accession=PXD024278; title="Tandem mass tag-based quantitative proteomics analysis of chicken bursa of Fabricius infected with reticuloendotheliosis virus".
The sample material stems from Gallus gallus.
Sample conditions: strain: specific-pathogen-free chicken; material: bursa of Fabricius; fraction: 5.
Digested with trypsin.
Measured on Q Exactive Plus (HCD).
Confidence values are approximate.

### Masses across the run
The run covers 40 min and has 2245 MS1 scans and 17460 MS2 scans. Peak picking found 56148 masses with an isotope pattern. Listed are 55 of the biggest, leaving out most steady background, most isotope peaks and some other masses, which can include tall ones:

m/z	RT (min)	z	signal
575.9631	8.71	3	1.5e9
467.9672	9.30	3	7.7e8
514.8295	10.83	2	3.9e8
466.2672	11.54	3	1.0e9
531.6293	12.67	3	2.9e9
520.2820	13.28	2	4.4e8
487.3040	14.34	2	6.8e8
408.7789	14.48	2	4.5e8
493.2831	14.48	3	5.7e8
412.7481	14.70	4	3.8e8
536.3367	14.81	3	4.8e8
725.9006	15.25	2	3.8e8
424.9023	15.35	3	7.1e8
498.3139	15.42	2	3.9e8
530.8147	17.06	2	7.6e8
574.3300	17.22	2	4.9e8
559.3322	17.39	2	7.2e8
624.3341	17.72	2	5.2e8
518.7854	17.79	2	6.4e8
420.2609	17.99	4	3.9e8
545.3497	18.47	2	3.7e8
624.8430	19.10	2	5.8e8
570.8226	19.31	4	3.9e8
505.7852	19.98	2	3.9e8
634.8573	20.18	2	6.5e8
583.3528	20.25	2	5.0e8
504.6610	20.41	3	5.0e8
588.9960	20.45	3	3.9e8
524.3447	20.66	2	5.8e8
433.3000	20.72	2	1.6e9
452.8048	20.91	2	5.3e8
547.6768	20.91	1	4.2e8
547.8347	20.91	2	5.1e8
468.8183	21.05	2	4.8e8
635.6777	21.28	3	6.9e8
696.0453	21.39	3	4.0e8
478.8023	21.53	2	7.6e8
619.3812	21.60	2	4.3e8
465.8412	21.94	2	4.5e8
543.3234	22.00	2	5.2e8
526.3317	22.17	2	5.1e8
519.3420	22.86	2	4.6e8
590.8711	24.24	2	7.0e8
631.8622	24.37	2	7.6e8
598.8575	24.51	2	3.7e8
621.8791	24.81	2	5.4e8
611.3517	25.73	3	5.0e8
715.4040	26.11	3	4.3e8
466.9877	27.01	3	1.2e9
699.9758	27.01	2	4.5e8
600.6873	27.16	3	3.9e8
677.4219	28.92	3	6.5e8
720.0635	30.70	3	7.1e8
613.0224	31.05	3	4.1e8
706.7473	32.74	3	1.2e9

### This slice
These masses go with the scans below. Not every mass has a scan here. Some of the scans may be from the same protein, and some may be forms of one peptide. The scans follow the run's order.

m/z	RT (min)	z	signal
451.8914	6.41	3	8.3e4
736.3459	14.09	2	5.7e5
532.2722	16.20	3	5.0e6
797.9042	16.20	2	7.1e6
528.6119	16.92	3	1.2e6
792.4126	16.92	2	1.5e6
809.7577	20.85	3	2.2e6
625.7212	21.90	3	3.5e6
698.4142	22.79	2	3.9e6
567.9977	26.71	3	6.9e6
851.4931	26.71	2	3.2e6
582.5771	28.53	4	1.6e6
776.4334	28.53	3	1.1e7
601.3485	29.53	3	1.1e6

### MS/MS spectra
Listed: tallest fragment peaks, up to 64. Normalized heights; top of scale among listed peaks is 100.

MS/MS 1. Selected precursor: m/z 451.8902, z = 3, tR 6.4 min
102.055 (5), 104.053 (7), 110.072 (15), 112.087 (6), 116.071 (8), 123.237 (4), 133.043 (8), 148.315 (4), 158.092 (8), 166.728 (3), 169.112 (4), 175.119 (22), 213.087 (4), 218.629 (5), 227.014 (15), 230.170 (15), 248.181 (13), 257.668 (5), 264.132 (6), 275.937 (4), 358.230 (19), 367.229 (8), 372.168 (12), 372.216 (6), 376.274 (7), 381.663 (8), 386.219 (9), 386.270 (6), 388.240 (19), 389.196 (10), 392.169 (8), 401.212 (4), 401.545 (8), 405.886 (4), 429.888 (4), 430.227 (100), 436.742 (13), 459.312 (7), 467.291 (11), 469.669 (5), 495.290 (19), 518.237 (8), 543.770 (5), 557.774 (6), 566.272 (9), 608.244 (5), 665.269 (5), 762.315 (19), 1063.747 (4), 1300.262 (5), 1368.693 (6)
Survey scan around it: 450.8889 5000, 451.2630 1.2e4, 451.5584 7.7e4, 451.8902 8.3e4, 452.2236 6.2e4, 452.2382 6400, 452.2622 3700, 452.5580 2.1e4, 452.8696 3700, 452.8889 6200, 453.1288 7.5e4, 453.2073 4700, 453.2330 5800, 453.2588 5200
Match: [+229.1629]-QHPPGTDC[+57.0215]GR, probable
Source protein: Frizzled-5 (FZD5, A0A8V1A9W7)
Peaks accounted for: 175.119 y1, 392.169 y3, 608.244 y5, 665.269 y6, 762.315 y7, 381.663 y7++, 358.230 b1, 495.290 b2, 158.092 y1-NH3, 467.291 a2, 389.196 int(HPPG), 110.072 H immonium, 112.087 R-NH3 immonium, 133.043 C(cam) immonium, 230.170 tag ion

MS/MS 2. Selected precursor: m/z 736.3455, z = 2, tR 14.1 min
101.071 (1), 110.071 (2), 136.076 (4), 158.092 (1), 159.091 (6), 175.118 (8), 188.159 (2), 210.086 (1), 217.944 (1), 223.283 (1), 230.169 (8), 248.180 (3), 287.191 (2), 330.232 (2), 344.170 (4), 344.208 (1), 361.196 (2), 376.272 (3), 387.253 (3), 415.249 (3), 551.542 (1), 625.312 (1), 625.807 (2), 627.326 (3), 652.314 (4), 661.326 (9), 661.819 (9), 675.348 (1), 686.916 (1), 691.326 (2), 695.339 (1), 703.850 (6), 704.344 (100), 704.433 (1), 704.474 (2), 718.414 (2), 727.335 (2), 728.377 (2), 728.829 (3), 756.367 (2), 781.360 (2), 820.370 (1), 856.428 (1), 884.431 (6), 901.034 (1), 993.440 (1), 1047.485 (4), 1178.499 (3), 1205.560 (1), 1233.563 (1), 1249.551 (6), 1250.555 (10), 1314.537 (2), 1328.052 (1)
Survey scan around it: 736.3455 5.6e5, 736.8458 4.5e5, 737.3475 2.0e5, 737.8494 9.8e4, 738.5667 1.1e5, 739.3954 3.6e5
Match: [+229.1629]-GQM[+15.9949]EEQYWR, secure
Source protein: WD repeat and HMG-box DNA-binding protein 1 (WDHD1, A0A1D5PDL4)
Peaks accounted for: 175.118 y1, 361.196 y2, 652.314 y4, 781.360 y5, 287.191 b1, 415.249 b2, 691.326 b4, 820.370 b5, 158.092 y1-NH3, 344.170 y2-NH3, 993.440 y7-CH4SO, 627.326 b4-CH4SO, 756.367 b5-CH4SO, 884.431 b6-CH4SO, 1047.485 b7-CH4SO, 1233.563 b8-CH4SO, 387.253 a2, 704.344 precursor-CH4SO++, 727.335 precursor-H2O++, 101.071 Q immonium, 136.076 Y immonium, 159.091 W immonium, 230.169 tag ion

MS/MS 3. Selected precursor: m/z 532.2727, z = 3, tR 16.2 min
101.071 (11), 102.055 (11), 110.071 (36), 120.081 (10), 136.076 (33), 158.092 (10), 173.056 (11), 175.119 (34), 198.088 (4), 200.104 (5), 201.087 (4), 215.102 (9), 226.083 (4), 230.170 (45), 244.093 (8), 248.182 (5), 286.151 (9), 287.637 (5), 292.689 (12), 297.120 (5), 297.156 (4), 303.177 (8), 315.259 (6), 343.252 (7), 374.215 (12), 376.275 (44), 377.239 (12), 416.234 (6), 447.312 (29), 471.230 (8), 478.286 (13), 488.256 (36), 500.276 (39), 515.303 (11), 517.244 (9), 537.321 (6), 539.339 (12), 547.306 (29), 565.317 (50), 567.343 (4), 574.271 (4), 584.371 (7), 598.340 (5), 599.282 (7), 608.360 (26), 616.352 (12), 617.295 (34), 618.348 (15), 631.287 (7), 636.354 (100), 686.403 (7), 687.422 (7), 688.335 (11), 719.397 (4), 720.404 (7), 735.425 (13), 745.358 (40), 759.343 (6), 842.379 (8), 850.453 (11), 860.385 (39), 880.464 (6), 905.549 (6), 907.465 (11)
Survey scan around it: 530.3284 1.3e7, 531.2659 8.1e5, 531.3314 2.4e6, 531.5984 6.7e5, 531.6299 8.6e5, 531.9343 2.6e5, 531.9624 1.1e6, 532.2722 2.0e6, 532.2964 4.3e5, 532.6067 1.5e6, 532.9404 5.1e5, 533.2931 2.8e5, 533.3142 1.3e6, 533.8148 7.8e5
Match: [+229.1629]-FTSAVDGAENAQR, secure
Source protein: CAP-Gly domain-containing linker protein 1 (CLIP1, O42184)
Peaks accounted for: 175.119 y1, 303.177 y2, 374.215 y3, 488.256 y4, 617.295 y5, 688.335 y6, 745.358 y7, 860.385 y8, 377.239 b1, 478.286 b2, 565.317 b3, 636.354 b4, 735.425 b5, 850.453 b6, 907.465 b7, 158.092 y1-NH3, 286.151 y2-NH3, 471.230 y4-NH3, 842.379 y8-H2O, 547.306 b3-H2O, 618.348 b4-H2O, 537.321 a3, 608.360 a4, 173.056 int(DG), 200.104 int(AQ), 201.087 int(AE), 215.102 int(VD), 226.083 int(EN-H2O), 244.093 int(EN), 101.071 Q immonium, 102.055 E immonium, 120.081 F immonium, 230.170 tag ion
Probably co-isolated: [+229.1629]-DAVTYTEHAK[+229.1629], 3+, precursor 531.63. Ions: 376.275 y1, 416.234 b2, 447.312 y2, 515.303 b3, 584.371 y3, 616.352 b4, 880.464 b6

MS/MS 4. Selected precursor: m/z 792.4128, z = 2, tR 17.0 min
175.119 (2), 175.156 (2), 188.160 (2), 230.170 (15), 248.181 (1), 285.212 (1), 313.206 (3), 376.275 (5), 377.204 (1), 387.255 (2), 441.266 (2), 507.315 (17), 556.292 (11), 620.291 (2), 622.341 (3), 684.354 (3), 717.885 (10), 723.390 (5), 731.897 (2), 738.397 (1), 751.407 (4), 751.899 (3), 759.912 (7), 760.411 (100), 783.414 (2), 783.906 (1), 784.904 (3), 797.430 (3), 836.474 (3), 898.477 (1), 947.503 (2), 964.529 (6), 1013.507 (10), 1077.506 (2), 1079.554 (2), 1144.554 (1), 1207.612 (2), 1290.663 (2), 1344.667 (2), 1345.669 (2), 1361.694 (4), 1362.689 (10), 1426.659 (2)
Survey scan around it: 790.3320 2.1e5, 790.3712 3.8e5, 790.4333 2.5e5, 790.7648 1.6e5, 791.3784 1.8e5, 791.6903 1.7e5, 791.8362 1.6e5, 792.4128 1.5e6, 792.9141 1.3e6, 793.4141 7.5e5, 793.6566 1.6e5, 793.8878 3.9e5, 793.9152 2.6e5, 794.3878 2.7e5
Match: [+229.1629]-M[+15.9949]QDQLTDMK[+229.1629], secure
Source protein: CAP-Gly domain-containing linker protein 1 (CLIP1, O42184)
Peaks accounted for: 376.275 y1, 507.315 y2, 622.341 y3, 723.390 y4, 836.474 y5, 964.529 y6, 1079.554 y7, 1207.612 y8, 377.204 b1, 620.291 b3, 1077.506 b7, 947.503 y6-NH3, 441.266 b2-CH4SO, 556.292 b3-CH4SO, 684.354 b4-CH4SO, 797.430 b5-CH4SO, 898.477 b6-CH4SO, 1013.507 b7-CH4SO, 1144.554 b8-CH4SO, 760.411 precursor-CH4SO++, 783.906 precursor-NH3++, 230.170 tag ion

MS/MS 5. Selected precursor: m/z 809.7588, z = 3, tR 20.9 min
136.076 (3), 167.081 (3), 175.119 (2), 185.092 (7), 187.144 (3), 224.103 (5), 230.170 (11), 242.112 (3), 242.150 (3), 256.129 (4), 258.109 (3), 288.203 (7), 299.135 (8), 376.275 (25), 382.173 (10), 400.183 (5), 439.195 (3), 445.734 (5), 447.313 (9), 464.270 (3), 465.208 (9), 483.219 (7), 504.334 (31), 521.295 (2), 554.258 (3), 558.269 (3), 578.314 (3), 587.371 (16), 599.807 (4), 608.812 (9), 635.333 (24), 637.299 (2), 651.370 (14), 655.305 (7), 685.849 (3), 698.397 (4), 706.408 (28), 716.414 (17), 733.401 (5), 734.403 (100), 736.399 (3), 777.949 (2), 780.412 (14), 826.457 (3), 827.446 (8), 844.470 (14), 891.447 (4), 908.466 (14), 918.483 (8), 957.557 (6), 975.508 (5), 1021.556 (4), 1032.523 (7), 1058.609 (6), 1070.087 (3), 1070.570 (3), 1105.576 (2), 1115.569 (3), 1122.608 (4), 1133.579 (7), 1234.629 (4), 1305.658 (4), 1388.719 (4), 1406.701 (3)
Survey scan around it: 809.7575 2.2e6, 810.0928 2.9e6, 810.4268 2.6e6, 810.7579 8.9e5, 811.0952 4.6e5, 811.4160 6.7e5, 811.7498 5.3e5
Match: [+229.1629]-SFGGGVPSGGTTATLQEM[+15.9949]GAK[+229.1629], secure
Source protein: Interferon alpha inducible protein 6 (ISG12(2), Q6IEC5)
Peaks accounted for: 376.275 y1, 447.313 y2, 504.334 y3, 651.370 y4, 780.412 y5, 908.466 y6, 1021.556 y7, 1122.608 y8, 464.270 b2, 521.295 b3, 578.314 b4, 635.333 b5, 734.403 b6, 918.483 b8, 975.508 b9, 1032.523 b10, 1133.579 b11, 1234.629 b12, 1305.658 b13, 1406.701 b14, 587.371 y4-CH4SO, 716.414 y5-CH4SO, 844.470 y6-CH4SO, 891.447 y6-NH3, 445.734 y6-H2O++, 957.557 y7-CH4SO, 1058.609 y8-CH4SO, 1105.576 y8-NH3, 1115.569 b11-H2O, 706.408 a6, 167.081 int(PS-H2O), 185.092 int(PS), 224.103 int(PSG-H2O), 242.112 int(PSG), 242.150 int(LQ), 258.109 int(QE), 299.135 int(PSGG), 400.183 int(PSGGT), 230.170 tag ion

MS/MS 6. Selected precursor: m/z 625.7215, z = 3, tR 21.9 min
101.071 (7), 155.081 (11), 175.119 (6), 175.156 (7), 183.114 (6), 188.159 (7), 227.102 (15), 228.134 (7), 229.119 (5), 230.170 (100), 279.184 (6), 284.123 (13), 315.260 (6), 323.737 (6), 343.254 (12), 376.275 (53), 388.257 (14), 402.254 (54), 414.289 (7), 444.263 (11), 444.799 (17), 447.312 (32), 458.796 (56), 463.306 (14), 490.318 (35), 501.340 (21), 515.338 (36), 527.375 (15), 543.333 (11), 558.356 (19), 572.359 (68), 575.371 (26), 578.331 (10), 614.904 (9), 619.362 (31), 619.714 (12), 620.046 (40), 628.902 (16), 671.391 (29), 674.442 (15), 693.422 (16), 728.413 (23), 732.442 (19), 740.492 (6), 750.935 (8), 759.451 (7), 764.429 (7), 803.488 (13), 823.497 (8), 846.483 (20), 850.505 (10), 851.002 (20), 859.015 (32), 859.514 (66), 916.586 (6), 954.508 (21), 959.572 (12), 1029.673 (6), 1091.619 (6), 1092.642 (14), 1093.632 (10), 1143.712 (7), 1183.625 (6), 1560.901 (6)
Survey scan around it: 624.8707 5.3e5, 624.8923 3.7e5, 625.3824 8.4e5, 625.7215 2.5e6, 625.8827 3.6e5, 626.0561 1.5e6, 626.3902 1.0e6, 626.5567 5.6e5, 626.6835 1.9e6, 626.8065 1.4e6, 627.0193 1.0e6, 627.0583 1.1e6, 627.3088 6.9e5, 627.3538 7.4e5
Match: [+229.1629]-SK[+229.1629]ELLNLENK[+229.1629], secure
Source protein: CAP-Gly domain-containing linker protein 1 (CLIP1, O42184)
Peaks accounted for: 376.275 y1, 490.318 y2, 619.362 y3, 732.442 y4, 846.483 y5, 959.572 y6, 402.254 b3++, 916.586 b4, 458.796 b4++, 1029.673 b5, 515.338 b5++, 1143.712 b6, 572.359 b6++, 628.902 b7++, 693.422 b8++, 619.714 precursor-H2O+++, 620.046 precursor-NH3+++, 228.134 int(LN), 230.170 tag ion

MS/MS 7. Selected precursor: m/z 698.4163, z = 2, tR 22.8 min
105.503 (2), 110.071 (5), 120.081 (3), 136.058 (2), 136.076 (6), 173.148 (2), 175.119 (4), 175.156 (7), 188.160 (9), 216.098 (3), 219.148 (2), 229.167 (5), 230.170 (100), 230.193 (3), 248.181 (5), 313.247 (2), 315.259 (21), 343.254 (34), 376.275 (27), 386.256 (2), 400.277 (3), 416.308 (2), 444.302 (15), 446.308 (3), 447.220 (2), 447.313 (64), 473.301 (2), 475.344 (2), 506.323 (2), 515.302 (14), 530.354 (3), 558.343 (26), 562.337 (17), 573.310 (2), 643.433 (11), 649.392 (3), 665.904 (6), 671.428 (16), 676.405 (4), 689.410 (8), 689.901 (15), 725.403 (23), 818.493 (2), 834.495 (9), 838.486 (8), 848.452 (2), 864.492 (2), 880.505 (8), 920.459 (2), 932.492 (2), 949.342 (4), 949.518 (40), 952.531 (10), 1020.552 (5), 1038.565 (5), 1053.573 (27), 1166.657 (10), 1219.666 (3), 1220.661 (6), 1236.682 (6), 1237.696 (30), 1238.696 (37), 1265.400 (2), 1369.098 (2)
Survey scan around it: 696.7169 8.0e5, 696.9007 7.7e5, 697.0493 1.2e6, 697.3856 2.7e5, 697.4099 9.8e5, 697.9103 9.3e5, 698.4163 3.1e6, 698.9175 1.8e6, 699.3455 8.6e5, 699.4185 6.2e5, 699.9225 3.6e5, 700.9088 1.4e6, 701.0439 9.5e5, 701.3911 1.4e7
Match: [+229.1629]-LTNIYDAK[+229.1629], secure
Source protein: N-terminal asparagine amidase (NTAN1, A0A8V0ZDF7)
Peaks accounted for: 376.275 y1, 447.313 y2, 562.337 y3, 725.403 y4, 838.486 y5, 952.531 y6, 1053.573 y7, 343.254 b1, 444.302 b2, 558.343 b3, 671.428 b4, 834.495 b5, 949.518 b6, 1020.552 b7, 932.492 b6-NH3, 315.259 a1, 416.308 a2, 530.354 a3, 643.433 a4, 689.410 precursor-H2O++, 689.901 precursor-NH3++, 216.098 int(TN), 136.076 Y immonium, 230.170 tag ion

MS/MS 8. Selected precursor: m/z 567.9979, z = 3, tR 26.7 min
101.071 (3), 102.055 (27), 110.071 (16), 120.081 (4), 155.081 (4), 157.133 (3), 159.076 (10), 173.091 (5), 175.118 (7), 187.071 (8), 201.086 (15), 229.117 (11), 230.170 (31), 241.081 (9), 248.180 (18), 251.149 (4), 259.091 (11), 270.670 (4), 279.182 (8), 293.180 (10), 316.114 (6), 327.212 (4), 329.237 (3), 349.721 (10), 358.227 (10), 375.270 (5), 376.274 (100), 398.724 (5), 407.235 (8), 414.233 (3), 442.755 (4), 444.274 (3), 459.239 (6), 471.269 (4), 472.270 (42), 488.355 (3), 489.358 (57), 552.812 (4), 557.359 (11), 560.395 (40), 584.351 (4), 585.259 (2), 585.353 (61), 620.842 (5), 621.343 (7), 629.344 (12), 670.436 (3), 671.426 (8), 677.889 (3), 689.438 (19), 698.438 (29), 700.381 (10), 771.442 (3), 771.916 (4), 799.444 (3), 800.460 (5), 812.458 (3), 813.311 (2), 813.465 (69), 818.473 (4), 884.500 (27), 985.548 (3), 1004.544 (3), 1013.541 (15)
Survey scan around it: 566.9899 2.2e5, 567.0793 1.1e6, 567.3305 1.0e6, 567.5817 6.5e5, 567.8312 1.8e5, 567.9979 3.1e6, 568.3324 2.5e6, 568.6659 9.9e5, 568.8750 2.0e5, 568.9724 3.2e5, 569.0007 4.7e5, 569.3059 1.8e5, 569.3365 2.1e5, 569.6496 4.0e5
Match: [+229.1629]-QNLLDAEEALK[+229.1629], secure
Source protein: CAP-Gly domain-containing linker protein 1 (CLIP1, O42184)
Peaks accounted for: 376.274 y1, 489.358 y2, 560.395 y3, 689.438 y4, 818.473 y5, 1004.544 y7, 358.227 b1, 472.270 b2, 585.353 b3, 698.438 b4, 813.465 b5, 884.500 b6, 1013.541 b7, 671.426 y4-H2O, 444.274 a2, 557.359 a3, 985.548 a7, 159.076 int(DA-CO), 173.091 int(AE-CO), 187.071 int(DA), 201.086 int(AE), 229.117 int(LD), 241.081 int(EE-H2O), 259.091 int(EE), 316.114 int(DAE), 101.071 Q immonium, 102.055 E immonium, 230.170 tag ion

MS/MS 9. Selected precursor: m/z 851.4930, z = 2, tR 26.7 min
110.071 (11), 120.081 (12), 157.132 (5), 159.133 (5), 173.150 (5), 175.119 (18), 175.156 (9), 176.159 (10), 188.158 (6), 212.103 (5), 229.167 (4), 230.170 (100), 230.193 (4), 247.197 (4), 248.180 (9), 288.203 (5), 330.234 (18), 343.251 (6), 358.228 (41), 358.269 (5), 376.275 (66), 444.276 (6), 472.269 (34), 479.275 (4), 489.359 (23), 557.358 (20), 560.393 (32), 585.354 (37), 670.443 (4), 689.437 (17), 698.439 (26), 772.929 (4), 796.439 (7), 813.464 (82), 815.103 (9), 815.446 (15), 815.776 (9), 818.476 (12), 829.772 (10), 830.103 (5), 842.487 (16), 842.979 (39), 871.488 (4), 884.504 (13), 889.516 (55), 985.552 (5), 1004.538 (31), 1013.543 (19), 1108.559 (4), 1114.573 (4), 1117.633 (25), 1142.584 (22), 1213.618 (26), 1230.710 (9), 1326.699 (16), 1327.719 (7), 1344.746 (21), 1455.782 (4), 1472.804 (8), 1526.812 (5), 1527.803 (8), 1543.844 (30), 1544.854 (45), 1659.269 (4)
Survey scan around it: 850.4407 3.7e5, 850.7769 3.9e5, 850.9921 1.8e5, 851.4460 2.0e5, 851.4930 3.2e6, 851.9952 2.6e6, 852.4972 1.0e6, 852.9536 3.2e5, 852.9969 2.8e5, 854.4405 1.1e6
The same neutral mass as scan 8, at another charge and at about the same time. Shared peaks include scan 8's b6, b7, y1, y2, y3, y4, y5 and y7.
Match: [+229.1629]-QNLLDAEEALK[+229.1629], secure
Source protein: CAP-Gly domain-containing linker protein 1 (CLIP1, O42184)
Peaks accounted for: 376.275 y1, 489.359 y2, 560.393 y3, 689.437 y4, 818.476 y5, 889.516 y6, 1004.538 y7, 1117.633 y8, 1230.710 y9, 1344.746 y10, 358.228 b1, 472.269 b2, 585.354 b3, 698.439 b4, 813.464 b5, 884.504 b6, 1013.543 b7, 1142.584 b8, 1213.618 b9, 1326.699 b10, 1327.719 y10-NH3, 796.439 b5-NH3, 330.234 a1, 444.276 a2, 557.358 a3, 670.443 a4, 985.552 a7, 842.487 precursor-H2O++, 842.979 precursor-NH3++, 230.170 tag ion

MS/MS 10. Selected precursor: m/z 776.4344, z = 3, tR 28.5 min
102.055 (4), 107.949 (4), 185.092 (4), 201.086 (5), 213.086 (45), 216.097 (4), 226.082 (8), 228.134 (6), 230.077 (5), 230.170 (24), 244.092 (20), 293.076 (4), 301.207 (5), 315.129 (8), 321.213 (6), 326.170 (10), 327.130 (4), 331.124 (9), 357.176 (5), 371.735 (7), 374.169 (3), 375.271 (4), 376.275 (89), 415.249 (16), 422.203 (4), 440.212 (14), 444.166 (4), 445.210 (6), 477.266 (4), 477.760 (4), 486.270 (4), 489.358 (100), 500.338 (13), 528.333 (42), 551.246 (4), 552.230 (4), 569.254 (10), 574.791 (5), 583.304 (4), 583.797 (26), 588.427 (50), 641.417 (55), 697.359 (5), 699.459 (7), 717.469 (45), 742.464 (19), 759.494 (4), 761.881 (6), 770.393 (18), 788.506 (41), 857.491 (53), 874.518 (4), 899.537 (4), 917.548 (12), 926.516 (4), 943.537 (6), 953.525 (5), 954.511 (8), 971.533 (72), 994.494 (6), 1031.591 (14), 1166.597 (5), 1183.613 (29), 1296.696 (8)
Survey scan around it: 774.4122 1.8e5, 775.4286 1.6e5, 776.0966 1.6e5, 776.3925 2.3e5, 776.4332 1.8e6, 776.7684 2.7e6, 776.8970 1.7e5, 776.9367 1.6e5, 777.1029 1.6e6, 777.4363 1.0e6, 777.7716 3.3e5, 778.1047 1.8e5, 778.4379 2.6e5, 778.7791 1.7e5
Match: [+229.1629]-ANILTDNPDLNEAEVIK[+229.1629], secure
Source protein: WD repeat and HMG-box DNA-binding protein 1 (WDHD1, A0A1D5PDL4)
Peaks accounted for: 376.275 y1, 489.358 y2, 588.427 y3, 717.469 y4, 788.506 y5, 917.548 y6, 1031.591 y7, 301.207 b1, 415.249 b2, 528.333 b3, 641.417 b4, 742.464 b5, 857.491 b6, 971.533 b7, 1183.613 b9, 1296.696 b10, 699.459 y4-H2O, 899.537 y6-H2O, 953.525 b7-H2O, 954.511 b7-NH3, 1166.597 b9-NH3, 500.338 a3, 943.537 a7, 185.092 int(PD-CO), 201.086 int(EA), 213.086 int(PD), 216.097 int(NE-CO), 226.082 int(NE-H2O), 228.134 int(NI), 230.077 int(DN), 244.092 int(NE), 315.129 int(NEA), 326.170 int(PDL), 327.130 int(DNP), 331.124 int(TDN), 357.176 int(LNE), 440.212 int(NPDL), 569.254 int(PDLNE), 102.055 E immonium, 230.170 tag ion

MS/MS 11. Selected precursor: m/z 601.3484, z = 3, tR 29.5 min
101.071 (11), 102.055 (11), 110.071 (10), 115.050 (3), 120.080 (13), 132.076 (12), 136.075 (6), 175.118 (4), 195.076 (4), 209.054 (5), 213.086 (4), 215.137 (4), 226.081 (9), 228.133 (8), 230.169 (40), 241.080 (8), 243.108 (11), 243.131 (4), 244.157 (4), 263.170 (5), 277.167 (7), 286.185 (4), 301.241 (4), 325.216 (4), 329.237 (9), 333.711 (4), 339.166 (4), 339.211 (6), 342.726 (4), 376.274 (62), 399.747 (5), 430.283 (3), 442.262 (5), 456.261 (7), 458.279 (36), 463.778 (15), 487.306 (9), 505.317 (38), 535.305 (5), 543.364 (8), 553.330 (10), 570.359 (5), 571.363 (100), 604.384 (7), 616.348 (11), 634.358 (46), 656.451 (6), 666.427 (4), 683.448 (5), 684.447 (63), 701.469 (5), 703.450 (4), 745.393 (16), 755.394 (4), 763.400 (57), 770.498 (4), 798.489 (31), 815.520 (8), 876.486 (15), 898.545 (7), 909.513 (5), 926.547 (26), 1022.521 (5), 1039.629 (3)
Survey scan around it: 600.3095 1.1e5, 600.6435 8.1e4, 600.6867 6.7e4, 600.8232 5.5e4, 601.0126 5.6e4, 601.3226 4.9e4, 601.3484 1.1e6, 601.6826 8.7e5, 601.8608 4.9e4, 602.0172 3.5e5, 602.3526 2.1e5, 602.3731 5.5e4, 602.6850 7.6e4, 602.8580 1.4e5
Match: [+229.1629]-VELLNQLEEEK[+229.1629], secure
Source protein: CAP-Gly domain-containing linker protein 1 (CLIP1, O42184)
Peaks accounted for: 376.274 y1, 505.317 y2, 634.358 y3, 763.400 y4, 876.486 y5, 329.237 b1, 458.279 b2, 571.363 b3, 684.447 b4, 798.489 b5, 926.547 b6, 1039.629 b7, 487.306 y2-H2O, 244.157 y2-H2O++, 616.348 y3-H2O, 745.393 y4-H2O, 909.513 b6-NH3, 301.241 a1, 430.283 a2, 543.364 a3, 656.451 a4, 770.498 a5, 215.137 int(EL-CO), 228.133 int(LN), 243.108 int(NQ), 243.131 int(EL), 101.071 Q immonium, 102.055 E immonium, 230.169 tag ion

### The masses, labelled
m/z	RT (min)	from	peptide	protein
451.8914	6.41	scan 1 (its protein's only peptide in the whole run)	[+229.1629]-QHPPGTDC[+57.0215]GR	FZD5 (rests on one peptide)
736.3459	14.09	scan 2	[+229.1629]-GQM[+15.9949]EEQYWR	WDHD1
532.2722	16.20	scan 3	[+229.1629]-FTSAVDGAENAQR	CLIP1
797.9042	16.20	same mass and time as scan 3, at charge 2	[+229.1629]-FTSAVDGAENAQR	CLIP1
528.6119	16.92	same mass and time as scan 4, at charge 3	[+229.1629]-M[+15.9949]QDQLTDMK[+229.1629]	CLIP1
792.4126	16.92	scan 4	[+229.1629]-M[+15.9949]QDQLTDMK[+229.1629]	CLIP1
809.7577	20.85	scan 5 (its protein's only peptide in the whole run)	[+229.1629]-SFGGGVPSGGTTATLQEM[+15.9949]GAK[+229.1629]	ISG12(2) (rests on one peptide)
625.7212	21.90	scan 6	[+229.1629]-SK[+229.1629]ELLNLENK[+229.1629]	CLIP1
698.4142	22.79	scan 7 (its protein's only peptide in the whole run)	[+229.1629]-LTNIYDAK[+229.1629]	NTAN1 (rests on one peptide)
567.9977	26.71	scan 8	[+229.1629]-QNLLDAEEALK[+229.1629]	CLIP1
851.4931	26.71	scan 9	[+229.1629]-QNLLDAEEALK[+229.1629]	CLIP1
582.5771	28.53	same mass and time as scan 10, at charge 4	[+229.1629]-ANILTDNPDLNEAEVIK[+229.1629]	WDHD1
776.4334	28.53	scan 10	[+229.1629]-ANILTDNPDLNEAEVIK[+229.1629]	WDHD1
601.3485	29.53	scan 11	[+229.1629]-VELLNQLEEEK[+229.1629]	CLIP1

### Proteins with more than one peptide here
- Scans 2 and 10: 2 peptides of WD repeat and HMG-box DNA-binding protein 1 (WDHD1, A0A1D5PDL4). These scans cover residues 717-725 and 1026-1042 of its 1123 residues.
- Scans 3, 4, 6, 8, 9 and 11: 5 peptides of CAP-Gly domain-containing linker protein 1 (CLIP1, O42184). These scans cover residues 426-436, 844-856, 988-996, 1033-1043 and 1131-1140 of its 1433 residues.